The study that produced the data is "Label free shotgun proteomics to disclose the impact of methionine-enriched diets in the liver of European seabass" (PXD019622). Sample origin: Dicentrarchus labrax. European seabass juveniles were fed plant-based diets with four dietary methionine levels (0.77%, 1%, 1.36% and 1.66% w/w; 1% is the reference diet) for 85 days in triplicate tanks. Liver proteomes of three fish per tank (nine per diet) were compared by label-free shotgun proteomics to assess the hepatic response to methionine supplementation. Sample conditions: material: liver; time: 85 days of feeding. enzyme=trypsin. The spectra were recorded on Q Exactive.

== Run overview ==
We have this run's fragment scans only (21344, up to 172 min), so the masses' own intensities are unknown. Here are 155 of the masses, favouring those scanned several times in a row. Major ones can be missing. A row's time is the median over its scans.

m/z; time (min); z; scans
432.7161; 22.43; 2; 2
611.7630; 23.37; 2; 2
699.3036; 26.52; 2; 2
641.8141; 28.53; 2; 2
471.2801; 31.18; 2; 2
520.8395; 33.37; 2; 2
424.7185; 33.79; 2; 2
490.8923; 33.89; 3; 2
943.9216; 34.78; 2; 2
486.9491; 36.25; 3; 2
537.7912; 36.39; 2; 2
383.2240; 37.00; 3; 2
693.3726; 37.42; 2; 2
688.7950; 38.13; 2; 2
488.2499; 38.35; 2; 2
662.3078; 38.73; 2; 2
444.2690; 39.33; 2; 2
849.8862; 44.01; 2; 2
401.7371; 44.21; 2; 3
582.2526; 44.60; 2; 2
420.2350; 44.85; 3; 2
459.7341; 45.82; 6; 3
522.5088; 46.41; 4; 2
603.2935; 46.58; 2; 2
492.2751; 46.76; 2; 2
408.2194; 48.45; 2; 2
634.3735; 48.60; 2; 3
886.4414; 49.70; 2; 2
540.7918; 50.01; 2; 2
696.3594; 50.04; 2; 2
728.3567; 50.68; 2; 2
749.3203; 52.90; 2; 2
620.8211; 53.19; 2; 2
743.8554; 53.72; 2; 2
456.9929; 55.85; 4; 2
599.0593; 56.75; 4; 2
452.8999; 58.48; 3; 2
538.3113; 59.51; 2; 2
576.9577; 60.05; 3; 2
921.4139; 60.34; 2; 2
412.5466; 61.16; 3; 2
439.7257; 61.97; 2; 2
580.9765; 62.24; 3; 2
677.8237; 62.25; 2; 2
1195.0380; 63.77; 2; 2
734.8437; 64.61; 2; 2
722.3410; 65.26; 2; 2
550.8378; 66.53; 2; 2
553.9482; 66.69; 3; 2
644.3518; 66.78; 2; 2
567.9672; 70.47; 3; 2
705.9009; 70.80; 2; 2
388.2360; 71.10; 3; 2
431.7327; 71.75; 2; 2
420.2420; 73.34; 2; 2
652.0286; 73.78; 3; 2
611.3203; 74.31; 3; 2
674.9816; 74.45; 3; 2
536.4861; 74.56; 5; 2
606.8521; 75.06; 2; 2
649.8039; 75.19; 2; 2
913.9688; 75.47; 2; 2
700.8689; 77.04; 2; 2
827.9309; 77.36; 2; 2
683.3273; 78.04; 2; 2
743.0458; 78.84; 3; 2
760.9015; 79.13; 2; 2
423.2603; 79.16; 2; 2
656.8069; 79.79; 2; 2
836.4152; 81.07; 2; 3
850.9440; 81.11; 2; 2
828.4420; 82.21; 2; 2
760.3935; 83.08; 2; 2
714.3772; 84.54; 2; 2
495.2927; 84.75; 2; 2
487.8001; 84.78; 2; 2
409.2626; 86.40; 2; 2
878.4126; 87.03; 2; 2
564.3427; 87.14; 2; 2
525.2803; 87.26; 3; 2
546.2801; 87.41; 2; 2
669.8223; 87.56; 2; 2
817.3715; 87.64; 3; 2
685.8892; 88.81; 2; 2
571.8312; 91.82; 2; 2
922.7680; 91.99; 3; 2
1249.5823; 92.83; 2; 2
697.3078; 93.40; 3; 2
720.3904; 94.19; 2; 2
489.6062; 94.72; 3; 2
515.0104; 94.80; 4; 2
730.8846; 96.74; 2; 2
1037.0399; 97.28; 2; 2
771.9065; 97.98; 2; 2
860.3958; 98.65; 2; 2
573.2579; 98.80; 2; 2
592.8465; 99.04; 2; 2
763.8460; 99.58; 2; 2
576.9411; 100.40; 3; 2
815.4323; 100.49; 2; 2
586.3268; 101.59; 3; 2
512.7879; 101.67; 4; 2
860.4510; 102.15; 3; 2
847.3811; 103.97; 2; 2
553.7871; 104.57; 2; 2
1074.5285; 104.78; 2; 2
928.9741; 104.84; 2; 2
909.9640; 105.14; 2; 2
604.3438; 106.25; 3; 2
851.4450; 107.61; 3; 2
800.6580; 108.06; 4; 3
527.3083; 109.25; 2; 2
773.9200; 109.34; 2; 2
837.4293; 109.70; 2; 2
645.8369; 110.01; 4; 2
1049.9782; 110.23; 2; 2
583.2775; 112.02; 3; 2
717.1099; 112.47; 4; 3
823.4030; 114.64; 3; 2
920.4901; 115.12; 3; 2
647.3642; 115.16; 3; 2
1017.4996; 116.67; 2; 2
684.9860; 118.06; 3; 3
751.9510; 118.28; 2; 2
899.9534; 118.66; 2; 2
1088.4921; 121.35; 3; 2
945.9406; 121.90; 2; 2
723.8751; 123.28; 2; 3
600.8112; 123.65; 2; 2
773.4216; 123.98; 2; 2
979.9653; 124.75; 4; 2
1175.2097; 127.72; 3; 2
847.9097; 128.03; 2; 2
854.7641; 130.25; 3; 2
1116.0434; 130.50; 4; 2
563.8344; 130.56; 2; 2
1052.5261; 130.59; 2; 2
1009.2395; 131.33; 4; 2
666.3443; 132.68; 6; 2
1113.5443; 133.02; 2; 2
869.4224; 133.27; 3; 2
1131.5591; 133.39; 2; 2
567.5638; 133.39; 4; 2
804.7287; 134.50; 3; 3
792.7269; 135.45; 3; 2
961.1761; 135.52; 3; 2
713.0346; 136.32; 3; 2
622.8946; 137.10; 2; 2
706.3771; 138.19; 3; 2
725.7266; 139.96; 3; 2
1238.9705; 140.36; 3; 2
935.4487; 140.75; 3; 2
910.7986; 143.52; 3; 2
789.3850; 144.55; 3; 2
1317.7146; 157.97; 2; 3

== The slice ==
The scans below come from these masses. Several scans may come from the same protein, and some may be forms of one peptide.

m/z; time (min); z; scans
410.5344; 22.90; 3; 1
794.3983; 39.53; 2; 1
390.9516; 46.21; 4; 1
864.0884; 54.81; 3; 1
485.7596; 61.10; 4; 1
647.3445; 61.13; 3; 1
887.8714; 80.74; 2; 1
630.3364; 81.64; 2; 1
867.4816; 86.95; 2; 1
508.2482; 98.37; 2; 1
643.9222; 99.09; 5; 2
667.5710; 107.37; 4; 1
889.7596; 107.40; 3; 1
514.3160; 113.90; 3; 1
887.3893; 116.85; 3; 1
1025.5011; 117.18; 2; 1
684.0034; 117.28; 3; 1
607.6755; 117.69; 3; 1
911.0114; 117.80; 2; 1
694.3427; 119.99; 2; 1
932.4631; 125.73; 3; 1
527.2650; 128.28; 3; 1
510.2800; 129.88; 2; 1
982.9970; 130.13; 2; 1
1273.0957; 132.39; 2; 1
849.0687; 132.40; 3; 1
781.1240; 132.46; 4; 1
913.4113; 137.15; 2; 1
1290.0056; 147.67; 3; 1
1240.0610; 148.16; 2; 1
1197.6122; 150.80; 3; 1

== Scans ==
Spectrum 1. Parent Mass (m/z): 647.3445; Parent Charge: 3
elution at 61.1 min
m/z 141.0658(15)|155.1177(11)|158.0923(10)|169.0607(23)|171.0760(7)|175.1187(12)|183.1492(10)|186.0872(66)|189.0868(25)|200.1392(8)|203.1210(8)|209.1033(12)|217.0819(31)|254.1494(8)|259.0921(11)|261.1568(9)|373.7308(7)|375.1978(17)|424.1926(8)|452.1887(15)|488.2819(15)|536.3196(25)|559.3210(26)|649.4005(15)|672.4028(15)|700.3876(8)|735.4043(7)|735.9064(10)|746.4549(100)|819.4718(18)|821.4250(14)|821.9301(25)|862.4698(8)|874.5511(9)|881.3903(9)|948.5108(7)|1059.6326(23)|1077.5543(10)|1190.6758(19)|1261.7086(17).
Proposed peptide: ANIGDAHAMGQKPITFLR (confidence 0.99)
Source protein: Alanine aminotransferase 1 (si:ch211-217a12.1, A0A8C4NQU9)
Interpreted peaks: 158.0923 a2, 169.0607 b2-NH3, 175.1187 y1, 186.0872 b2, 209.1033 internal AH, 373.7308 y6^2, 536.3196 y4, 649.4005 y5, 735.4043 y13^2, 735.9064 y13^2 M+1, 746.4549 y6, 821.4250 y15^2, 821.9301 y15^2 M+1, 874.5511 y7, 881.3903 b9, 1059.6326 y9, 1190.6758 y10, 1261.7086 y11

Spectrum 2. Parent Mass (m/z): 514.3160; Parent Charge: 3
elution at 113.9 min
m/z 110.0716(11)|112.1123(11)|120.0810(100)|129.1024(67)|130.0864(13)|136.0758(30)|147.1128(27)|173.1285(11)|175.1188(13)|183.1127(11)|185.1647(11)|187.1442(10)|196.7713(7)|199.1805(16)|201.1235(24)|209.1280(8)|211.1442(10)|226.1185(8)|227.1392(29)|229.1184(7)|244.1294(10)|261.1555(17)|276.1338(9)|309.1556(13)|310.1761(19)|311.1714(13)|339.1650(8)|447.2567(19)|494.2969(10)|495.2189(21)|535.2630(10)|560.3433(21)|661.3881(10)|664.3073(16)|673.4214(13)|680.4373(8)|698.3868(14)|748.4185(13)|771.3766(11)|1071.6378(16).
Proposed peptide: IDLKPLLSTLSVNK (confidence 0.99)
Source protein: Eukaryotic translation initiation factor 4E nuclear import factor 1 (eif4enif1, A0A8C4I7Z1)
Interpreted peaks: 129.1024 y1-H2O, 130.0864 y1-NH3, 147.1128 y1, 201.1235 a2, 227.1392 b4-NH3^2, 229.1184 b2, 244.1294 y2-NH3, 261.1555 y2, 447.2567 y4, 560.3433 y5, 661.3881 y6, 680.4373 b6, 748.4185 y7, 1071.6378 y10

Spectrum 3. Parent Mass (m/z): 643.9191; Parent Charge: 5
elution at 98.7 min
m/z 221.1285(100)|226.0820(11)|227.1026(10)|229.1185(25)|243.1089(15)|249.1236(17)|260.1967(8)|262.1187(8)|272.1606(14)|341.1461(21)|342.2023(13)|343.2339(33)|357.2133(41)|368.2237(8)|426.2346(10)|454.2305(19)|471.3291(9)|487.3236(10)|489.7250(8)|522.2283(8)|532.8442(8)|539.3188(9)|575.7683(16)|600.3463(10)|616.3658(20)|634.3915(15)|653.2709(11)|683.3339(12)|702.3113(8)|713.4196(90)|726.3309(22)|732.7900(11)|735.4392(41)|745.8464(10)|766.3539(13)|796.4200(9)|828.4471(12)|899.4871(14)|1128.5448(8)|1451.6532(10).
Proposed peptide: TAVIDHHNFDVSDPGEHTMIVADPENLLK via the M+1 peak (confidence 0.90)
Source protein: Dolichyl-diphosphooligosaccharide--protein glycosyltransferase 48 kDa subunit (A0A8C4GMC9)
Interpreted peaks: 260.1967 y2, 272.1606 b3, 341.1461 internal PEN, 357.2133 y6^2, 454.2305 internal PENL, 487.3236 y4, 522.2283 internal PGEHT, 575.7683 b10^2, 616.3658 y5, 653.2709 internal PGEHTM, 713.4196 y6, 726.3309 b13^2, 828.4471 y7, 899.4871 y8, 1451.6532 b13

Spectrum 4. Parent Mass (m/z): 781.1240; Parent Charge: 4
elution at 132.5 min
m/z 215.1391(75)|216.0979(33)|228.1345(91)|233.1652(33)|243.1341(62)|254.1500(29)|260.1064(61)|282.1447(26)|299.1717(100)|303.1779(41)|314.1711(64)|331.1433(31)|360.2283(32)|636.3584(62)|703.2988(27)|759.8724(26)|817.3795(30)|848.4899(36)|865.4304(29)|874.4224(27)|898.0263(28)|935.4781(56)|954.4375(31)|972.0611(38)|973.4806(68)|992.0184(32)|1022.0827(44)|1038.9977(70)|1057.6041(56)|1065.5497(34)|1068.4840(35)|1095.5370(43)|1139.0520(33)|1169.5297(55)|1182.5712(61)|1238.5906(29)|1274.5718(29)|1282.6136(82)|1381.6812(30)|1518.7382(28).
Proposed peptide: GQIEAMQSSIMAQVEHVLTNHQEQEQR (confidence 0.99)
Source protein: Enhancer of mRNA-decapping protein 4 (edc4, A0A8C4GJ52)
Interpreted peaks: 215.1391 internal LT, 216.0979 internal QS, 228.1345 internal QV, 243.1341 internal IE, 260.1064 internal MQ, 282.1447 b3-NH3, 299.1717 b3, 303.1779 y2, 314.1711 internal IEA, 331.1433 internal AMQ, 759.8724 y12^2, 817.3795 y6, 954.4375 y7, 973.4806 y16^2, 1038.9977 y17^2, 1068.4840 y8, 1095.5370 y18^2, 1139.0520 y19^2, 1169.5297 y9, 1182.5712 y20^2, 1282.6136 y10, 1381.6812 y11, 1518.7382 y12

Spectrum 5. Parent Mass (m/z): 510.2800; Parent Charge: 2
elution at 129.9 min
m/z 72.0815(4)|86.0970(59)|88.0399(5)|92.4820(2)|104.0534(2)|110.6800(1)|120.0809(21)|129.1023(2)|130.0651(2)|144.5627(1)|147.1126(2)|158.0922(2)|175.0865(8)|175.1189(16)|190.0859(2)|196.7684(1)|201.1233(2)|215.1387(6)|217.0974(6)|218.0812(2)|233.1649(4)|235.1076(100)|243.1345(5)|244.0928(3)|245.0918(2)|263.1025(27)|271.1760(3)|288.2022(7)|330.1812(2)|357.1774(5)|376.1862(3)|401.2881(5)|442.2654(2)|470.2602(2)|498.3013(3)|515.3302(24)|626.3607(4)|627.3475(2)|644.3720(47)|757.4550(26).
Proposed peptide: DFIENLLR (confidence 0.99)
Source protein: Coagulation factor IX (f9b, A0A8P4GRJ5)
Interpreted peaks: 86.0970 immonium L/I, 88.0399 a1, 120.0809 immonium F, 158.0922 y1-NH3, 175.1189 y1, 215.1387 internal IE-CO, 235.1076 a2, 243.1345 internal IE, 244.0928 internal EN, 245.0918 b2-H2O, 263.1025 b2, 271.1760 y2-NH3, 288.2022 y2, 357.1774 internal IEN, 376.1862 b3, 401.2881 y3, 470.2602 internal IENL, 498.3013 y4-NH3, 515.3302 y4, 626.3607 y5-H2O, 627.3475 y5-NH3, 644.3720 y5, 757.4550 y6

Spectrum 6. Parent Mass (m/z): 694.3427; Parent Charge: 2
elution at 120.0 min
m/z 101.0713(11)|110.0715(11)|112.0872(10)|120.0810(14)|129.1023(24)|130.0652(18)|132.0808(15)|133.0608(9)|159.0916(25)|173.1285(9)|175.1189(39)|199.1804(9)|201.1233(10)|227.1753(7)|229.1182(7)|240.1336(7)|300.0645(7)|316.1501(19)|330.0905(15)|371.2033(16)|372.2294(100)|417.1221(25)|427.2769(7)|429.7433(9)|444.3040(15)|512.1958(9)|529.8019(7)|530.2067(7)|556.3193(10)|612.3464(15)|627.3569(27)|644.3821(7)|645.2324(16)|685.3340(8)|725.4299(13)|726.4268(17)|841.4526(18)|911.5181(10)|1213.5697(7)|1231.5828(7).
Proposed peptide: C[Pyro-carbamidomethyl]WSLDVAELRR (confidence 0.75)
Source protein: Alanine aminotransferase 1 (si:ch211-217a12.1, A0A8C4NQU9), if the peptide is right
Interpreted peaks: 112.0872 immonium R-NH3, 159.0916 immonium W, 173.1285 internal SL-CO, 175.1189 y1, 201.1233 internal SL, 229.1182 internal LD, 316.1501 internal SLD, 330.0905 b2, 372.2294 y6^2, 417.1221 b3, 427.2769 y3-NH3, 429.7433 y7^2, 444.3040 y3, 512.1958 b4-H2O, 529.8019 y9^2, 530.2067 b4, 556.3193 y4-NH3, 627.3569 y5-NH3, 644.3821 y5, 645.2324 b5, 685.3340 p-H2O^2, 726.4268 y6-NH3, 841.4526 y7-NH3, 1213.5697 b10

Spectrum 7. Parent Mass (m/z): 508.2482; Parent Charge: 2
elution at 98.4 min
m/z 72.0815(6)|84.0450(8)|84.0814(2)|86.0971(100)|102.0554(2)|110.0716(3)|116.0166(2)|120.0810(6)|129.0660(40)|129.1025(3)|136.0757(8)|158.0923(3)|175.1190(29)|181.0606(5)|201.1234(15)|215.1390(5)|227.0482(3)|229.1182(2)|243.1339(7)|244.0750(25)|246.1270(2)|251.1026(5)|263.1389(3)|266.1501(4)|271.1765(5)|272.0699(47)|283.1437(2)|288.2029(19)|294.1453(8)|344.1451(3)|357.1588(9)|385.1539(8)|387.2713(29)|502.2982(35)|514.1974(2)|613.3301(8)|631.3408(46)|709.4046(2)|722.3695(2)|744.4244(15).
Proposed peptide: [Gln->pyro-Glu]-QC[Carbamidomethyl]IEDVIR (confidence 0.99)
Source protein: Alanine aminotransferase 1 (si:ch211-217a12.1, A0A8C4NQU9)
Interpreted peaks: 72.0815 immonium V, 84.0450 a1, 86.0971 immonium L/I, 102.0554 immonium E, 158.0923 y1-NH3, 175.1190 y1, 215.1390 internal IE-CO, 243.1339 internal IE, 244.0750 a2, 271.1765 y2-NH3, 272.0699 b2, 288.2029 y2, 344.1451 internal EDV, 357.1588 a3, 385.1539 b3, 387.2713 y3, 502.2982 y4, 514.1974 b4, 613.3301 y5-H2O, 631.3408 y5, 744.4244 y6

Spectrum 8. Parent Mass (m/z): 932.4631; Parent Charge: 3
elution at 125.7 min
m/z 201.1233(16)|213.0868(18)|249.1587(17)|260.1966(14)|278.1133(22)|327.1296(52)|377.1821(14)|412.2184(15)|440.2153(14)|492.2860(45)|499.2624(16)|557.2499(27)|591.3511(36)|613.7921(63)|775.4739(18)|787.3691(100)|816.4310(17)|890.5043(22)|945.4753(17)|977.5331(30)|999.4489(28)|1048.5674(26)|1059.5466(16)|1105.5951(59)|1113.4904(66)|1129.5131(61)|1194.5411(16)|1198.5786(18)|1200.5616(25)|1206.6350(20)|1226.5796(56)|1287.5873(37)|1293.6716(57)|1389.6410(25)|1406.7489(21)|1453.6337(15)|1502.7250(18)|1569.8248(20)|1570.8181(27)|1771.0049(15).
Proposed peptide: RDGGISSNPDNIYLSTGASDAIVTMLK (confidence 0.99)
Source protein: Alanine aminotransferase 1 (si:ch211-217a12.1, A0A8C4NQU9)
Interpreted peaks: 201.1233 internal IS, 213.0868 internal PD, 260.1966 y2, 327.1296 internal NPD, 440.2153 internal PDNI, 492.2860 y4, 499.2624 b5, 557.2499 b11^2, 591.3511 y5, 613.7921 b12^2, 775.4739 y7, 787.3691 b8, 890.5043 y8, 977.5331 y9, 999.4489 b10, 1048.5674 y10, 1105.5951 y11, 1113.4904 b11, 1198.5786 a12, 1206.6350 y12, 1226.5796 b12, 1293.6716 y13, 1389.6410 b13, 1406.7489 y14, 1502.7250 b14, 1569.8248 y15, 1570.8181 y15 M+1

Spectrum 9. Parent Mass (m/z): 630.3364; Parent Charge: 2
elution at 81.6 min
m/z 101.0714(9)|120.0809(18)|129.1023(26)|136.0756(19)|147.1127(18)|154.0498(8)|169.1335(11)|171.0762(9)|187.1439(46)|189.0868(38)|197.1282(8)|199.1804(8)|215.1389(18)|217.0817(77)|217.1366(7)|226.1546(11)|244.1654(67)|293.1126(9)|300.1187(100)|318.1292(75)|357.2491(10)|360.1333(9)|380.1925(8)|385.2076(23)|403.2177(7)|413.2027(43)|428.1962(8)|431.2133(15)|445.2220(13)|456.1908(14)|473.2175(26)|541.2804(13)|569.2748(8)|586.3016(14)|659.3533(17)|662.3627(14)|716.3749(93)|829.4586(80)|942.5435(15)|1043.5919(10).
Proposed peptide: SETIIGGMNLPK (confidence 0.99)
Source protein: Aldo-keto reductase family 7, member A3 (aflatoxin aldehyde reductase) (akr7a3, A0A8P4GHN6)
Interpreted peaks: 129.1023 y1-H2O, 147.1127 y1, 187.1439 internal TI-CO, 189.0868 a2, 197.1282 internal TI-H2O, 215.1389 internal TI, 217.0817 b2, 226.1546 y2-H2O, 244.1654 y2, 300.1187 b3-H2O, 318.1292 b3, 357.2491 y3, 360.1333 internal GGMN, 403.2177 a4, 413.2027 b4-H2O, 431.2133 b4, 659.3533 y6, 716.3749 y7, 829.4586 y8, 942.5435 y9, 1043.5919 y10

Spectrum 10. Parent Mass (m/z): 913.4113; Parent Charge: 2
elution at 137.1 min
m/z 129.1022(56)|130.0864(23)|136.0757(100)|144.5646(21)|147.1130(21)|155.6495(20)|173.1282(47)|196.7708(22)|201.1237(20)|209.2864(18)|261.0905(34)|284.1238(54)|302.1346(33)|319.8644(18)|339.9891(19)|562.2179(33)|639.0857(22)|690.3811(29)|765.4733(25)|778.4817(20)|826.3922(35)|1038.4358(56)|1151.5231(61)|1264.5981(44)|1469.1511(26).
Proposed peptide: DSVMEILFEQDNEEK (confidence 0.90)
Source protein: Actin-related protein 10 (actr10, A0A8C4DA56)
Interpreted peaks: 129.1022 y1-H2O, 130.0864 y1-NH3, 147.1130 y1, 284.1238 b3-H2O, 302.1346 b3, 562.2179 b5, 1038.4358 y8, 1151.5231 y9, 1264.5981 y10

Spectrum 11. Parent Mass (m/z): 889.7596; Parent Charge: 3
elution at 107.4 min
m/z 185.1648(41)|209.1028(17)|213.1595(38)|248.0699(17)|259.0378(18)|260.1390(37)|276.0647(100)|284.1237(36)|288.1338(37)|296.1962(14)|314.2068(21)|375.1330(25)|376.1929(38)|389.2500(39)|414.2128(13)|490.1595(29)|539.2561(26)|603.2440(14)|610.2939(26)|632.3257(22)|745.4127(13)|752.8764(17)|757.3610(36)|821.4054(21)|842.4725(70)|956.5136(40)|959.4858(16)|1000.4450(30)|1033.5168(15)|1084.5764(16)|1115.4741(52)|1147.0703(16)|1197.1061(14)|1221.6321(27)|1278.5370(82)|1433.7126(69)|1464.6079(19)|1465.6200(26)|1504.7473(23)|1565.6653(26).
Proposed peptide: DC[Carbamidomethyl]VDLFYLHAPDHQNPIQDTLR (confidence 0.99)
Source protein: Aldo-keto reductase family 7, member A3 (aflatoxin aldehyde reductase) (akr7a3, A0A8P4GHN6)
Interpreted peaks: 209.1028 internal HA, 248.0699 a2, 276.0647 b2, 284.1237 internal APD, 375.1330 b3, 389.2500 y3, 414.2128 internal YLH, 490.1595 b4, 603.2440 b5, 745.4127 y6, 752.8764 y13^2, 821.4054 y14^2, 842.4725 y7, 956.5136 y8, 959.4858 y16^2, 1084.5764 y9, 1147.0703 y19^2, 1221.6321 y10, 1433.7126 y12, 1504.7473 y13

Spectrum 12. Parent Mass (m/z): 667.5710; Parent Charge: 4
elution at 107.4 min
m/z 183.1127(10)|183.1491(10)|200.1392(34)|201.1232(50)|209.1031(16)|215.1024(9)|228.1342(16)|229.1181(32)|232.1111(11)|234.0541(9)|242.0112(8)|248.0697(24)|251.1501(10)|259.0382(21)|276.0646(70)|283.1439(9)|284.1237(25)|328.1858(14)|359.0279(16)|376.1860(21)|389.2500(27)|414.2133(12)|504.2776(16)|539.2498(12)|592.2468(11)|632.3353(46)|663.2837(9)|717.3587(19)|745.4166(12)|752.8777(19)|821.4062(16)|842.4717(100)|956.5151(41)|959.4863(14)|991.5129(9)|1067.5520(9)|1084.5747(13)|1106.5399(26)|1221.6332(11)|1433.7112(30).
The same neutral mass as scan 11, in a different charge state and at about the same time. Recurring here: that scan's y7, y8, y9, y10, y12, y13^2, y14^2 and y16^2.
Proposed peptide: DC[Carbamidomethyl]VDLFYLHAPDHQNPIQDTLR (confidence 0.99)
Source protein: Aldo-keto reductase family 7, member A3 (aflatoxin aldehyde reductase) (akr7a3, A0A8P4GHN6)
Interpreted peaks: 201.1232 internal DL-CO, 209.1031 internal HA, 215.1024 internal VD, 229.1181 internal DL, 248.0697 a2, 251.1501 internal LH, 276.0646 b2, 284.1237 internal APD, 328.1858 internal VDL, 376.1860 internal DLF, 389.2500 y3, 414.2133 internal YLH, 504.2776 y4, 539.2498 internal DLFY, 592.2468 internal PDHQN, 632.3353 y5, 717.3587 y12^2, 745.4166 y6, 752.8777 y13^2, 821.4062 y14^2, 842.4717 y7, 956.5151 y8, 959.4863 y16^2, 1067.5520 y9-NH3, 1084.5747 y9, 1221.6332 y10, 1433.7112 y12

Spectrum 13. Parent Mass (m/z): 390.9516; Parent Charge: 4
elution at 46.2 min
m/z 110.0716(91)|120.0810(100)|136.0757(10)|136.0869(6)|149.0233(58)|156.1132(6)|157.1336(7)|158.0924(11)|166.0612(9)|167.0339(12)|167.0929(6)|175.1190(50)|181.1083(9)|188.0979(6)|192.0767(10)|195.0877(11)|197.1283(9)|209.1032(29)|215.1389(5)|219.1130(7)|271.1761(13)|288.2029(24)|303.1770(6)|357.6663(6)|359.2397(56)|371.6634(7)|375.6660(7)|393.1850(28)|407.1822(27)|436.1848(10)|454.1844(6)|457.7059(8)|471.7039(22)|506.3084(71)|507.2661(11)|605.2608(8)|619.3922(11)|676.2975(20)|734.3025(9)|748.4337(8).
Proposed peptide: AHGHC[Carbamidomethyl]LHEIFALR (confidence 0.99)
Source protein: Alkylglycerone-phosphate synthase (agps, A0A8P4K9Y8)
Interpreted peaks: 110.0716 immonium H, 120.0810 immonium F, 158.0924 y1-NH3, 167.0929 internal HG-CO, 175.1190 y1, 181.1083 a2, 195.0877 internal HG, 209.1032 b2, 219.1130 internal FA, 271.1761 y2-NH3, 288.2029 y2, 359.2397 y3, 407.1822 b7^2, 471.7039 b8^2, 506.3084 y4, 619.3922 y5, 676.2975 b6, 748.4337 y6

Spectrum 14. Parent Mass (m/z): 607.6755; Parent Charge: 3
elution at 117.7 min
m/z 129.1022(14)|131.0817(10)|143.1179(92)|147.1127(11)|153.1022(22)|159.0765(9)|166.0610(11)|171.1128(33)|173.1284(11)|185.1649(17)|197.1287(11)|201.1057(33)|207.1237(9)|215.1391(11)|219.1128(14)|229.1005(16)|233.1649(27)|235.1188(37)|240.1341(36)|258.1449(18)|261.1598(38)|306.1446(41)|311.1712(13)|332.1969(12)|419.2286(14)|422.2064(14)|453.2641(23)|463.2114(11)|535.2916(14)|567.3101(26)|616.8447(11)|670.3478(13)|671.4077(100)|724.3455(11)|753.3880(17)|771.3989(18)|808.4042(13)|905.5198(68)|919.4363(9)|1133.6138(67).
Proposed peptide: GISAFLVPMPHPGLSLGK (confidence 0.90)
Source protein: Short-chain specific acyl-CoA dehydrogenase, mitochondrial (acads, A0A8C4H9R0)
Interpreted peaks: 129.1022 y1-H2O, 131.0817 internal SA-CO, 143.1179 a2, 147.1127 y1, 153.1022 b2-H2O, 159.0765 internal SA, 171.1128 b2, 197.1287 internal VP, 201.1057 internal PM-CO, 207.1237 internal PH-CO, 219.1128 internal AF, 229.1005 internal PM, 233.1649 internal FL-CO, 235.1188 internal PH, 240.1341 b3-H2O, 258.1449 b3, 261.1598 internal FL, 306.1446 internal SAF, 311.1712 b4-H2O, 332.1969 internal AFL, 419.2286 internal ISAF, 453.2641 y9^2, 463.2114 internal PMPH, 567.3101 y11^2, 616.8447 y12^2, 671.4077 y7, 905.5198 y9, 1133.6138 y11

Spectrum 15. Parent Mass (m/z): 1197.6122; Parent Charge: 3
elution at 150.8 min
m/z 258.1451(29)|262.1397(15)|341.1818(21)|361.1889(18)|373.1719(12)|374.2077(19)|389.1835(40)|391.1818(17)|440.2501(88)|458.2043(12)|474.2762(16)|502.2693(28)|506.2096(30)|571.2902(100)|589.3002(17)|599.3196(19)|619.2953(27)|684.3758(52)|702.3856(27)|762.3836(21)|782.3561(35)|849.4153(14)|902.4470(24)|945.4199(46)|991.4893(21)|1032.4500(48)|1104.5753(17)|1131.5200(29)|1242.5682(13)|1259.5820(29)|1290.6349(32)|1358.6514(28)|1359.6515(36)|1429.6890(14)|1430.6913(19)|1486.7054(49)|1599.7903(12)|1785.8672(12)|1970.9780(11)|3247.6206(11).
Proposed peptide: TGVMISIPQYPLYSAALADLGAVQVSYYLDEDK (confidence 0.90)
Source protein: Alanine aminotransferase 1 (si:ch211-217a12.1, A0A8C4NQU9)
Interpreted peaks: 258.1451 b3, 262.1397 y2, 361.1889 a4, 373.1719 y3-H2O, 374.2077 internal YPL, 389.1835 b4, 391.1818 y3, 474.2762 a5, 502.2693 b5, 506.2096 y4, 571.2902 b6-H2O, 589.3002 b6, 599.3196 internal PQYPL, 619.2953 y5, 684.3758 b7-H2O, 702.3856 b7, 762.3836 internal PQYPLY, 782.3561 y6, 945.4199 y7, 1032.4500 y8, 1131.5200 y9, 1259.5820 y10, 1358.6514 y11, 1359.6515 y11 M+1, 1429.6890 y12, 1430.6913 y12 M+1, 1486.7054 y13, 1599.7903 y14, 1785.8672 y16

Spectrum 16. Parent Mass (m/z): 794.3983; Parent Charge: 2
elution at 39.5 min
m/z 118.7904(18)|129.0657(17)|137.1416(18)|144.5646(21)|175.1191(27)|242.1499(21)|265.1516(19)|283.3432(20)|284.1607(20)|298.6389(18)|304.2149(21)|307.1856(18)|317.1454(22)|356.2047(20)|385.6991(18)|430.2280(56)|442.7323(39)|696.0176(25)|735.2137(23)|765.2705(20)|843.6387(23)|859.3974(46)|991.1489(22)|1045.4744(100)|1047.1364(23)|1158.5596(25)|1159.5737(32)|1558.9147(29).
Proposed peptide: TSQLIWTSSSNAHR (confidence 0.90)
Source protein: 3-keto-steroid reductase/17-beta-hydroxysteroid dehydrogenase 7 (hsd17b7, A0A8C4HDY4)
Interpreted peaks: 175.1191 y1, 317.1454 b3, 430.2280 b4, 859.3974 y8, 1045.4744 y9, 1158.5596 y10

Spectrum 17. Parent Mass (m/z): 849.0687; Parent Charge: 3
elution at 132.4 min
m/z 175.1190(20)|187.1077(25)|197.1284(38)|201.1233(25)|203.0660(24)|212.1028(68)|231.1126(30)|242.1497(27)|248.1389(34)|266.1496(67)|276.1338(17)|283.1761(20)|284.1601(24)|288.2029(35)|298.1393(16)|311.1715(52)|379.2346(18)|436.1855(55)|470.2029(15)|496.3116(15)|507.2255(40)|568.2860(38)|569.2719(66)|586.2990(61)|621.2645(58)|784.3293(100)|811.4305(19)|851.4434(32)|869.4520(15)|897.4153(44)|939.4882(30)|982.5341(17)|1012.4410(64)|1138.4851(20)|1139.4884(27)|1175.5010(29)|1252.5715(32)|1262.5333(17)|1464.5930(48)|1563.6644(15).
Proposed peptide: QFPNVPVSIVSDSYDIYNAC[Carbamidomethyl]EK (confidence 0.99)
Source protein: Nicotinamide phosphoribosyltransferase (nampt1, A0A8C4IQ39)
Interpreted peaks: 187.1077 internal VS, 197.1284 internal VP, 201.1233 internal SI, 203.0660 internal SD, 212.1028 internal PN, 248.1389 a2, 266.1496 internal PVS-H2O, 276.1338 b2, 284.1601 internal PVS, 311.1715 internal PNV, 436.1855 y3, 470.2029 b4-NH3, 496.3116 internal PVSIV, 507.2255 y4, 568.2860 b5-H2O, 569.2719 b5-NH3, 586.2990 b5, 621.2645 y5, 784.3293 y6, 851.4434 b8-H2O, 869.4520 b8, 897.4153 y7, 982.5341 b9, 1012.4410 y8, 1175.5010 y9, 1262.5333 y10, 1464.5930 y12, 1563.6644 y13

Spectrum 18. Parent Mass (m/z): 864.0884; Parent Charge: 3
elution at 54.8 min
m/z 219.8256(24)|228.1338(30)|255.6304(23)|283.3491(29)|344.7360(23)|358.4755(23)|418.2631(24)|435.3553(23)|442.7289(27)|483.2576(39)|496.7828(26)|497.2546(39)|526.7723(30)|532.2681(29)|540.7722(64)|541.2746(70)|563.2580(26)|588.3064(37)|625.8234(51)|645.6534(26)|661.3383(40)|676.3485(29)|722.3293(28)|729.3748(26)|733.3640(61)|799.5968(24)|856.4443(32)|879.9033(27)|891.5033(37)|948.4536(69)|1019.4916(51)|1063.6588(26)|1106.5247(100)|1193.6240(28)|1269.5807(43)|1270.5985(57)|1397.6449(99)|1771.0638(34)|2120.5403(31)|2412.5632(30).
Proposed peptide: RILQAC[Carbamidomethyl]GGHSIGAYSASQGIEC[Carbamidomethyl]VR (confidence 0.99)
Source protein: Alanine aminotransferase 1 (si:ch211-217a12.1, A0A8C4NQU9)
Interpreted peaks: 497.2546 b9^2, 540.7722 b10^2, 541.2746 b10^2 M+1, 563.2580 y4, 588.3064 b11-H2O^2, 625.8234 b12^2, 661.3383 b13^2, 676.3485 y5, 733.3640 y6, 856.4443 b8, 948.4536 y8, 1019.4916 y9, 1106.5247 y10, 1193.6240 b11, 1269.5807 y11, 1397.6449 y13

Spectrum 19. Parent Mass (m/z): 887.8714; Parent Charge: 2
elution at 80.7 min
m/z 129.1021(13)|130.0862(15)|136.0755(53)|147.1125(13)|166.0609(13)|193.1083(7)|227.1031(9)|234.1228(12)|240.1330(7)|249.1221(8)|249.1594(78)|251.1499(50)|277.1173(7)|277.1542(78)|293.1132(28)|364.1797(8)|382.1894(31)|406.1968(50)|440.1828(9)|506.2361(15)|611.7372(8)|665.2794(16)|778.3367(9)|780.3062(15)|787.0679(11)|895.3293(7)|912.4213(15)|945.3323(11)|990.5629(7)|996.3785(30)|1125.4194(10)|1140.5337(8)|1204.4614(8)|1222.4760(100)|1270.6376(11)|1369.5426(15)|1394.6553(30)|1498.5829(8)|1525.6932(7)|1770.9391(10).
Proposed peptide: IYEFPETDDEEEMK (confidence 0.99)
Source protein: Septin (LOC127358032, A0A8C4GPC4)
Interpreted peaks: 129.1021 y1-H2O, 130.0862 y1-NH3, 136.0755 immonium Y, 147.1125 y1, 227.1031 internal PE, 249.1221 internal EF-CO, 249.1594 a2, 277.1173 internal EF, 277.1542 b2, 293.1132 internal YE, 406.1968 b3, 440.1828 internal YEF, 611.7372 y10^2, 665.2794 y5, 780.3062 y6, 895.3293 y7, 996.3785 y8, 1125.4194 y9, 1204.4614 y10-H2O, 1222.4760 y10, 1369.5426 y11, 1498.5829 y12

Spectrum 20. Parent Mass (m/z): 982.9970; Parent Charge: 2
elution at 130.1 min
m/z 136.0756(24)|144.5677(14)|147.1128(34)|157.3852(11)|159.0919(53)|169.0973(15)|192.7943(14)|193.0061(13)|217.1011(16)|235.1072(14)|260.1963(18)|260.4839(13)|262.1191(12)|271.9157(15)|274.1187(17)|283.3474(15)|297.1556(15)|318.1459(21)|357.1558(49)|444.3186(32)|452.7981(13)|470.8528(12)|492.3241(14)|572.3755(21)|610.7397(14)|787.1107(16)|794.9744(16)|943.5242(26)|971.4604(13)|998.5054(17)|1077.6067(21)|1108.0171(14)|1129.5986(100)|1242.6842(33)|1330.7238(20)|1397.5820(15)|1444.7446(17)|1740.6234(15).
Proposed peptide: WSTFNSIWEQNQALLK (confidence 0.99)
Source protein: endothelin-converting enzyme 1 (ece2b, A0A8P4KJM0)
Interpreted peaks: 147.1128 y1, 159.0919 immonium W, 260.1963 y2, 262.1191 internal FN, 274.1187 b2, 357.1558 b3-H2O, 444.3186 y4, 572.3755 y5, 943.5242 y8, 1129.5986 y9, 1242.6842 y10

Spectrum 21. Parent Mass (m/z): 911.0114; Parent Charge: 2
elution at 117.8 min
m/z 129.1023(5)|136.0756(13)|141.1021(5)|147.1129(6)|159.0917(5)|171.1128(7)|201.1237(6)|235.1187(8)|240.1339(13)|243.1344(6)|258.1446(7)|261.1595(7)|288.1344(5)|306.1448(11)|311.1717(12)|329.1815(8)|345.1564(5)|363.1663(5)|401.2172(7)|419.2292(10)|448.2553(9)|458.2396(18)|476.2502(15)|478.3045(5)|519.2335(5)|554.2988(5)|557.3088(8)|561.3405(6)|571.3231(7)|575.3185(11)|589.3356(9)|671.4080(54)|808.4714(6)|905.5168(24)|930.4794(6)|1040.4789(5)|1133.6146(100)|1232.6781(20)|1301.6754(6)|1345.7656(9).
Same neutral mass as scan 14, at another charge and at about the same time. The peaks in common include scan 14's b2, b3, y1, y7, y9 and y11.
Proposed peptide: GISAFLVPMPHPGLSLGK (confidence 0.99)
Source protein: Short-chain specific acyl-CoA dehydrogenase, mitochondrial (acads, A0A8C4H9R0)
Interpreted peaks: 129.1023 y1-H2O, 147.1129 y1, 171.1128 b2, 201.1237 internal IS, 235.1187 internal PH, 240.1339 b3-H2O, 258.1446 b3, 261.1595 internal FL, 288.1344 internal SAF-H2O, 306.1448 internal SAF, 311.1717 b4-H2O, 329.1815 b4, 419.2292 internal ISAF, 448.2553 a5, 458.2396 b5-H2O, 476.2502 b5, 561.3405 a6, 571.3231 b6-H2O, 589.3356 b6, 671.4080 y7, 808.4714 y8, 905.5168 y9, 1133.6146 y11, 1232.6781 y12, 1345.7656 y13

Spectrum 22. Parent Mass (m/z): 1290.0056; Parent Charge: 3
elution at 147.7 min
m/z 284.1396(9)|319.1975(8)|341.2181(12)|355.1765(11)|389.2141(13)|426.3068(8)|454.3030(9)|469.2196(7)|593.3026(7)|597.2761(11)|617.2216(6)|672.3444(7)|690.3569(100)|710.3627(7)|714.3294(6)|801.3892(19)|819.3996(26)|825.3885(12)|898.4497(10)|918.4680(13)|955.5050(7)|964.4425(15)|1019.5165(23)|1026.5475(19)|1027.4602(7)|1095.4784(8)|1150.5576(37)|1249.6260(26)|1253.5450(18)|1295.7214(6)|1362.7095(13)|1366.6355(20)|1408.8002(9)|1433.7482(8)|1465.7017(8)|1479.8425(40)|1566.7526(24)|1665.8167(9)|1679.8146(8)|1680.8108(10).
Proposed peptide: VGLAIKPGTTVEELAPWANQIDMALVMTVEPGFGGQK (confidence 0.99)
Source protein: Ribulose-phosphate 3-epimerase (rpe, A0A8C4P0E6)
Interpreted peaks: 284.1396 internal PW, 341.2181 b4, 355.1765 internal APW, 389.2141 y4, 426.3068 a5, 454.3030 b5, 469.2196 internal PWAN, 593.3026 y6, 597.2761 internal PWANQ, 690.3569 y7, 710.3627 internal PWANQI, 801.3892 y8-H2O, 819.3996 y8, 918.4680 y9, 1019.5165 y10, 1150.5576 y11, 1249.6260 y12, 1295.7214 b13, 1362.7095 y13, 1408.8002 b14, 1433.7482 y14, 1479.8425 b15, 1679.8146 y16, 1680.8108 y16 M+1

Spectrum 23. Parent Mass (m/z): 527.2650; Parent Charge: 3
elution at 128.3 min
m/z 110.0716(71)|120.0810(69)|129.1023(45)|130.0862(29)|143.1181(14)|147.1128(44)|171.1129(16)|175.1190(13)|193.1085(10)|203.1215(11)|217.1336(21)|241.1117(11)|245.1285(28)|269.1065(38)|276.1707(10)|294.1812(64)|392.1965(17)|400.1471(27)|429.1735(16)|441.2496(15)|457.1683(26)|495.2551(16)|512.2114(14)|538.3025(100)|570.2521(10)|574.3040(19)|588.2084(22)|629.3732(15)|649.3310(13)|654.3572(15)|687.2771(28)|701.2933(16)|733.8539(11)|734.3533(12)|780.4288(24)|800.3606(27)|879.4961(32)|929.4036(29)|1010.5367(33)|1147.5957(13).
Proposed peptide: LGMMHMVLEPFFK (confidence 0.99)
Source protein: Glyceronephosphate O-acyltransferase 2 (gnpat2, A0A8P4GG48)
Interpreted peaks: 110.0716 immonium H, 120.0810 immonium F, 129.1023 y1-H2O, 130.0862 y1-NH3, 143.1181 a2, 147.1128 y1, 171.1129 b2, 217.1336 internal PF-CO, 241.1117 internal MH-CO, 245.1285 internal PF, 269.1065 internal MH, 276.1707 y2-H2O, 294.1812 y2, 392.1965 internal PFF, 400.1471 internal MMH, 441.2496 y3, 457.1683 internal GMMH, 538.3025 y4, 570.2521 b5, 574.3040 y9^2, 649.3310 y5-H2O, 701.2933 b6, 733.8539 y12^2, 734.3533 y12^2 M+1, 780.4288 y6, 800.3606 b7, 879.4961 y7, 1010.5367 y8, 1147.5957 y9

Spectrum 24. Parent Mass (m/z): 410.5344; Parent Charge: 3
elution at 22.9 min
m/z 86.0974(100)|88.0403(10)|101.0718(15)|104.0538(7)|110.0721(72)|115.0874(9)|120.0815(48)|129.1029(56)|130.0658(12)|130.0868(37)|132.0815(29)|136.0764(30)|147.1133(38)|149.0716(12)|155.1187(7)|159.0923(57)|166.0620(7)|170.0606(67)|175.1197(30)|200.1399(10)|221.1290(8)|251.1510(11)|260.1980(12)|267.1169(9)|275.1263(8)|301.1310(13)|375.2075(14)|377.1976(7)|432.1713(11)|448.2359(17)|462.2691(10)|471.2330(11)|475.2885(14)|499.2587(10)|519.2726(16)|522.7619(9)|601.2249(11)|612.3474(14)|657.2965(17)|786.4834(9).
Proposed peptide: WMYHHSQLK (confidence 0.99)
Source protein: Aldo-keto reductase family 7, member A3 (aflatoxin aldehyde reductase) (akr7a3, A0A8P4GHN6)
Interpreted peaks: 86.0974 immonium L/I, 101.0718 immonium Q, 104.0538 immonium M, 110.0721 immonium H, 129.1029 y1-H2O, 130.0868 y1-NH3, 136.0764 immonium Y, 147.1133 y1, 159.0923 immonium W, 260.1980 y2, 275.1263 internal HH, 301.1310 internal YH, 375.2075 y6^2, 432.1713 internal MYH, 475.2885 y4, 612.3474 y5

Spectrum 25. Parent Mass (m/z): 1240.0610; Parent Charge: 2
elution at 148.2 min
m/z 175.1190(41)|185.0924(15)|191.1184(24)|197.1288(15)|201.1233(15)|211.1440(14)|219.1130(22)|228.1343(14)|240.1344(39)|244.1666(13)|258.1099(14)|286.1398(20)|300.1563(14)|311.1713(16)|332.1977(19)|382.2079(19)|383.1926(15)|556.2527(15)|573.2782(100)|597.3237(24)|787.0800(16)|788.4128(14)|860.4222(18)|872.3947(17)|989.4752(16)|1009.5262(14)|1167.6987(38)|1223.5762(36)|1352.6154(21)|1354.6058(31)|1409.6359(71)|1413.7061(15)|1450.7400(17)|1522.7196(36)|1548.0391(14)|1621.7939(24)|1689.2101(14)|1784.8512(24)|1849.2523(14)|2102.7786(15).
Proposed peptide: DLGMDYYVIGESFETSVPWDR (confidence 0.99)
Source protein: Alkylglycerone-phosphate synthase (agps, A0A8P4K9Y8)
Interpreted peaks: 175.1190 y1, 197.1288 internal VP, 201.1233 a2, 286.1398 b3, 300.1563 internal IGE, 556.2527 y4-NH3, 573.2782 y4, 860.4222 y7, 989.4752 y8, 1223.5762 y10, 1352.6154 y11, 1409.6359 y12, 1522.7196 y13, 1621.7939 y14, 1784.8512 y15

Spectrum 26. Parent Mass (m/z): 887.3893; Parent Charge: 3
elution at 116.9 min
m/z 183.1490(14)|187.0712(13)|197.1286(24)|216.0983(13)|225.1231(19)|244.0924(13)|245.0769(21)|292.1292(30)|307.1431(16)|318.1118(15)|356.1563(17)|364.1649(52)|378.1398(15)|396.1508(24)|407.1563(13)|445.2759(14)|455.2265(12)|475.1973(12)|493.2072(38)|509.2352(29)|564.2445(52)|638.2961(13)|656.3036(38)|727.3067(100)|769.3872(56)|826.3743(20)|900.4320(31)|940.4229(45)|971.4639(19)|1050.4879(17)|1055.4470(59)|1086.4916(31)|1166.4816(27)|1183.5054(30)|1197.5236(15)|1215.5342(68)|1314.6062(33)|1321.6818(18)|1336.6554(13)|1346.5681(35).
Proposed peptide: EEHLFLMADEVYQDNVYAEGC[Carbamidomethyl]K (confidence 0.99)
Source protein: Alanine aminotransferase 1 (si:ch211-217a12.1, A0A8C4NQU9)
Interpreted peaks: 187.0712 internal AD, 216.0983 internal QD-CO, 244.0924 internal QD, 245.0769 internal DE, 292.1292 internal YQ, 307.1431 y2, 318.1118 internal MAD, 364.1649 y3, 378.1398 b3-H2O, 396.1508 b3, 407.1563 internal YQD, 475.1973 y4-H2O, 493.2072 y4, 509.2352 b4, 564.2445 y5, 638.2961 b5-H2O, 656.3036 b5, 727.3067 y6, 769.3872 b6, 826.3743 y7, 900.4320 b7, 940.4229 y8, 971.4639 b8, 1055.4470 y9, 1086.4916 b9, 1166.4816 y10-NH3, 1183.5054 y10, 1197.5236 b10-H2O, 1215.5342 b10, 1314.6062 b11, 1346.5681 y11

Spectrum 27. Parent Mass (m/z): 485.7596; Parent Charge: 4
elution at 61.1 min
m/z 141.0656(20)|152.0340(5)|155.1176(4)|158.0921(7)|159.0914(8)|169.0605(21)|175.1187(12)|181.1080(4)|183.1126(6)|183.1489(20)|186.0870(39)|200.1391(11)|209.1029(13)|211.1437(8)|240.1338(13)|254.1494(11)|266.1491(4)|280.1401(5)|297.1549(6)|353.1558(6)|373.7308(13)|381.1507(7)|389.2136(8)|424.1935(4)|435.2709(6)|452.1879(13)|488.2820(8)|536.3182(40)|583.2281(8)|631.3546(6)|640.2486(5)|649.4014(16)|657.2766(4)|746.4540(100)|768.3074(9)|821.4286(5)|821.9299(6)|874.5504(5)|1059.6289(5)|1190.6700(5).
The same neutral mass as scan 1, in a different charge state and at about the same time. Recurring here: that scan's y4, y5, y6, y6^2, y7, y9, y10 and y15^2.
Proposed peptide: ANIGDAHAMGQKPITFLR (confidence 0.99)
Source protein: Alanine aminotransferase 1 (si:ch211-217a12.1, A0A8C4NQU9)
Interpreted peaks: 158.0921 a2, 169.0605 b2-NH3, 175.1187 y1, 181.1080 internal AH-CO, 183.1489 internal PI-CO, 186.0870 b2, 209.1029 internal AH, 211.1437 internal PI, 280.1401 internal AHA, 373.7308 y6^2, 381.1507 internal GDAH, 435.2709 y3, 536.3182 y4, 631.3546 y11^2, 649.4014 y5, 746.4540 y6, 821.4286 y15^2, 821.9299 y15^2 M+1, 874.5504 y7, 1059.6289 y9, 1190.6700 y10

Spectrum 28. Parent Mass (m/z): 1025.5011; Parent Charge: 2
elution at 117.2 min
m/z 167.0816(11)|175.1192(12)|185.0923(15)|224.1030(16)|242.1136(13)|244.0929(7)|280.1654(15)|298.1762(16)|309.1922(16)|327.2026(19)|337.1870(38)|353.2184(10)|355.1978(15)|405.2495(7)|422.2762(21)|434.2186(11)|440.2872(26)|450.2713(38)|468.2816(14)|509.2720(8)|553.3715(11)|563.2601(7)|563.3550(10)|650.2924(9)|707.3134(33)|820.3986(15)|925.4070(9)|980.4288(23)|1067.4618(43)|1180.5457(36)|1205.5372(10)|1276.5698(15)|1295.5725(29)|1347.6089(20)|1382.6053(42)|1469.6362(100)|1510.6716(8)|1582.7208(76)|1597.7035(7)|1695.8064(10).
Proposed peptide: IGPSILSSDLSC[Carbamidomethyl]LGSEC[Carbamidomethyl]VR (confidence 0.99)
Source protein: Ribulose-phosphate 3-epimerase (rpe, A0A8C4P0E6)
Interpreted peaks: 167.0816 internal PS-H2O, 175.1192 y1, 185.0923 internal PS, 224.1030 internal GPS-H2O, 242.1136 internal GPS, 280.1654 internal PSI-H2O, 298.1762 internal PSI, 327.2026 a4, 337.1870 b4-H2O, 355.1978 b4, 434.2186 y3, 440.2872 a5, 450.2713 b5-H2O, 468.2816 b5, 563.2601 y4, 563.3550 b6-H2O, 650.2924 y5, 707.3134 y6, 820.3986 y7, 980.4288 y8, 1067.4618 y9, 1180.5457 y10, 1295.5725 y11, 1382.6053 y12, 1469.6362 y13, 1582.7208 y14, 1695.8064 y15

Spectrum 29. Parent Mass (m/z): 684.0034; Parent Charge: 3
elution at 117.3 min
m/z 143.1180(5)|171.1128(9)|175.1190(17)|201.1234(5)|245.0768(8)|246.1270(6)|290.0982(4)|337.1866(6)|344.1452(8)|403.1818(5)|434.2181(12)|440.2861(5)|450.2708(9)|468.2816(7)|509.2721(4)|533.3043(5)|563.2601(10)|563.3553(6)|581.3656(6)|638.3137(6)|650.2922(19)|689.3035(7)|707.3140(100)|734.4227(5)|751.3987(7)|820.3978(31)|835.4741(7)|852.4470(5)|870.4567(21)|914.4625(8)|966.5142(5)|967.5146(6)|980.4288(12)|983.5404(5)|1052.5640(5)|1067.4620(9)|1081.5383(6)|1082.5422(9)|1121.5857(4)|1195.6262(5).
Same neutral mass as scan 28, at another charge and at about the same time. The peaks in common include that scan's y1, y3, y4, y5, y6, y7, y8 and y9.
Proposed peptide: IGPSILSSDLSC[Carbamidomethyl]LGSEC[Carbamidomethyl]VR (confidence 0.99)
Source protein: Ribulose-phosphate 3-epimerase (rpe, A0A8C4P0E6)
Interpreted peaks: 143.1180 a2, 171.1128 b2, 175.1190 y1, 201.1234 internal SI, 290.0982 internal SSD, 337.1866 b4-H2O, 403.1818 internal LSSD, 434.2181 y3, 440.2861 a5, 450.2708 b5-H2O, 468.2816 b5, 563.2601 y4, 563.3553 b6-H2O, 581.3656 b6, 650.2922 y5, 689.3035 y6-H2O, 707.3140 y6, 820.3978 y7, 852.4470 b9-H2O, 870.4567 b9, 980.4288 y8, 983.5404 b10, 1052.5640 b11-H2O, 1067.4620 y9

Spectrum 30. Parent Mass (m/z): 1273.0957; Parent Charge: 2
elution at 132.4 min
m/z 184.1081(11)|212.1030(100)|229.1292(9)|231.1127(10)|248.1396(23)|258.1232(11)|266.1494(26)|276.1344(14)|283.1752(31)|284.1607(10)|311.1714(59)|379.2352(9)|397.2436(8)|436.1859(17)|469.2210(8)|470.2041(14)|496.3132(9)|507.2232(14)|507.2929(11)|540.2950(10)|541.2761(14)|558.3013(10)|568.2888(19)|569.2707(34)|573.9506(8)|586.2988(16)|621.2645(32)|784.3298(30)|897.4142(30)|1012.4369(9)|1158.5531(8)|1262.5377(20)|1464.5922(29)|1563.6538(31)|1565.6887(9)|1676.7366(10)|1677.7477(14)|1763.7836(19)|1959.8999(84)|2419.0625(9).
The same neutral mass as scan 17, at another charge and at about the same time. Recurring here: that scan's y4, y5, y6, y7, y8, y10, y12 and y13.
Proposed peptide: QFPNVPVSIVSDSYDIYNAC[Carbamidomethyl]EK (confidence 0.99)
Source protein: Nicotinamide phosphoribosyltransferase (nampt1, A0A8C4IQ39)
Interpreted peaks: 184.1081 internal PN-CO, 212.1030 internal PN, 248.1396 a2, 258.1232 b2-H2O, 266.1494 internal PVS-H2O, 276.1344 b2, 284.1607 internal PVS, 311.1714 internal PNV, 397.2436 internal PVSI, 436.1859 y3, 469.2210 b4-H2O, 470.2041 b4-NH3, 496.3132 internal PVSIV, 507.2232 y4, 507.2929 internal PNVPV, 558.3013 a5, 568.2888 b5-H2O, 569.2707 b5-NH3, 586.2988 b5, 621.2645 y5, 784.3298 y6, 897.4142 y7, 1012.4369 y8, 1262.5377 y10, 1464.5922 y12, 1563.6538 y13, 1676.7366 y14, 1677.7477 y14 M+1, 1763.7836 y15, 1959.8999 y17

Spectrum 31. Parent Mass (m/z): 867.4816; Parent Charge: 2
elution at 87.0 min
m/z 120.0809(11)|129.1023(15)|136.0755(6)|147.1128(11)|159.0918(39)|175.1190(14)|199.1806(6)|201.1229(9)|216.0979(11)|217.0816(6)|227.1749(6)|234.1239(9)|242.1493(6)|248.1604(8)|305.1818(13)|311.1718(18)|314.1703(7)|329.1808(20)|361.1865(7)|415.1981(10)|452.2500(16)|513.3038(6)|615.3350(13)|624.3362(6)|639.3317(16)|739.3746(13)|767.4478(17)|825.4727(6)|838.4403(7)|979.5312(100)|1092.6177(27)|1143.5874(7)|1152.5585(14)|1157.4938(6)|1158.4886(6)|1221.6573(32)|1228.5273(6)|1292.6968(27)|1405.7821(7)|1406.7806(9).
Proposed peptide: LSQLAELPDTHQLLR (confidence 0.99)
Source protein: Short-chain specific acyl-CoA dehydrogenase, mitochondrial (acads, A0A8C4H9R0)
Interpreted peaks: 175.1190 y1, 199.1806 internal LL-CO, 201.1229 b2, 216.0979 internal SQ, 217.0816 internal DT, 227.1749 internal LL, 242.1493 internal QL, 311.1718 b3-H2O, 314.1703 internal LAE, 329.1808 b3, 513.3038 b5, 624.3362 b6-H2O, 767.4478 y6, 979.5312 y8, 1092.6177 y9, 1221.6573 y10, 1292.6968 y11, 1405.7821 y12, 1406.7806 y12 M+1

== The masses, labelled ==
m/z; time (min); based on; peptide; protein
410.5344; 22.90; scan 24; WMYHHSQLK; akr7a3
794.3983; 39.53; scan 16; TSQLIWTSSSNAHR; hsd17b7
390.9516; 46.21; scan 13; AHGHC[Carbamidomethyl]LHEIFALR; agps
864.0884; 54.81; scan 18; RILQAC[Carbamidomethyl]GGHSIGAYSASQGIEC[Carbamidomethyl]VR; si:ch211-217a12.1
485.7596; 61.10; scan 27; ANIGDAHAMGQKPITFLR; si:ch211-217a12.1
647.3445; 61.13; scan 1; ANIGDAHAMGQKPITFLR; si:ch211-217a12.1
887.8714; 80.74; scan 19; IYEFPETDDEEEMK; Septin (A0A8C4GPC4)
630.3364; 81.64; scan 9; SETIIGGMNLPK; akr7a3
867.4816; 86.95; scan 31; LSQLAELPDTHQLLR; acads
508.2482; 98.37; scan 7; [Gln->pyro-Glu]-QC[Carbamidomethyl]IEDVIR; si:ch211-217a12.1
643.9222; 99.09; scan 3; TAVIDHHNFDVSDPGEHTMIVADPENLLK via the M+1 peak; Dolichyl-diphosphooligosaccharide--protein glycosyltransferase 48 kDa subunit (A0A8C4GMC9)
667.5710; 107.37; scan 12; DC[Carbamidomethyl]VDLFYLHAPDHQNPIQDTLR; akr7a3
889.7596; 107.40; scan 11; DC[Carbamidomethyl]VDLFYLHAPDHQNPIQDTLR; akr7a3
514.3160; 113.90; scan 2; IDLKPLLSTLSVNK; eif4enif1
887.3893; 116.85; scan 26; EEHLFLMADEVYQDNVYAEGC[Carbamidomethyl]K; si:ch211-217a12.1
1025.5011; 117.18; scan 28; IGPSILSSDLSC[Carbamidomethyl]LGSEC[Carbamidomethyl]VR; rpe
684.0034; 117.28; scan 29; IGPSILSSDLSC[Carbamidomethyl]LGSEC[Carbamidomethyl]VR; rpe
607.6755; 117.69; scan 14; GISAFLVPMPHPGLSLGK; acads
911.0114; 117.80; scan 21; GISAFLVPMPHPGLSLGK; acads
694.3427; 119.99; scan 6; C[Pyro-carbamidomethyl]WSLDVAELRR (uncertain); si:ch211-217a12.1, if the peptide is right
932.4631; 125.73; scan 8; RDGGISSNPDNIYLSTGASDAIVTMLK; si:ch211-217a12.1
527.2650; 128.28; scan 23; LGMMHMVLEPFFK; gnpat2
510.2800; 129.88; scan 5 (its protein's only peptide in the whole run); DFIENLLR; f9b (rests on one peptide)
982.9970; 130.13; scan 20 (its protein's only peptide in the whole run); WSTFNSIWEQNQALLK; ece2b (rests on one peptide)
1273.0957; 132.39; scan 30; QFPNVPVSIVSDSYDIYNAC[Carbamidomethyl]EK; nampt1
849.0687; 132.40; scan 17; QFPNVPVSIVSDSYDIYNAC[Carbamidomethyl]EK; nampt1
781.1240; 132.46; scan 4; GQIEAMQSSIMAQVEHVLTNHQEQEQR; edc4
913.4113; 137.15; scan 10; DSVMEILFEQDNEEK; actr10
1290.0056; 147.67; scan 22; VGLAIKPGTTVEELAPWANQIDMALVMTVEPGFGGQK; rpe
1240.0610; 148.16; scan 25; DLGMDYYVIGESFETSVPWDR; agps
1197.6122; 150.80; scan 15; TGVMISIPQYPLYSAALADLGAVQVSYYLDEDK; si:ch211-217a12.1

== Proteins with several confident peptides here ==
- Scans 1, 7, 8, 15, 18, 26 and 27: 6 peptides of Alanine aminotransferase 1 (si:ch211-217a12.1, A0A8C4NQU9). These scans cover residues 119-136, 163-186, 196-222, 233-265, 306-313 and 317-338 of its 549 residues. Scan 6 may belong here too.
- Scans 9, 11, 12 and 24: 3 peptides of Aldo-keto reductase family 7, member A3 (aflatoxin aldehyde reductase) (akr7a3, A0A8P4GHN6). These scans cover residues 86-97, 132-153 and 297-305 of its 358 residues.
- Scans 13 and 25: 2 peptides of Alkylglycerone-phosphate synthase (agps, A0A8P4K9Y8). These scans cover residues 162-174 and 492-512 of its 634 residues.
- Scans 14, 21 and 31: 2 peptides of Short-chain specific acyl-CoA dehydrogenase, mitochondrial (acads, A0A8C4H9R0). These scans cover residues 38-52 and 219-236 of its 422 residues.
- Scans 22, 28 and 29: 2 peptides of Ribulose-phosphate 3-epimerase (rpe, A0A8C4P0E6). These scans cover residues 16-34 and 124-160 of its 237 residues.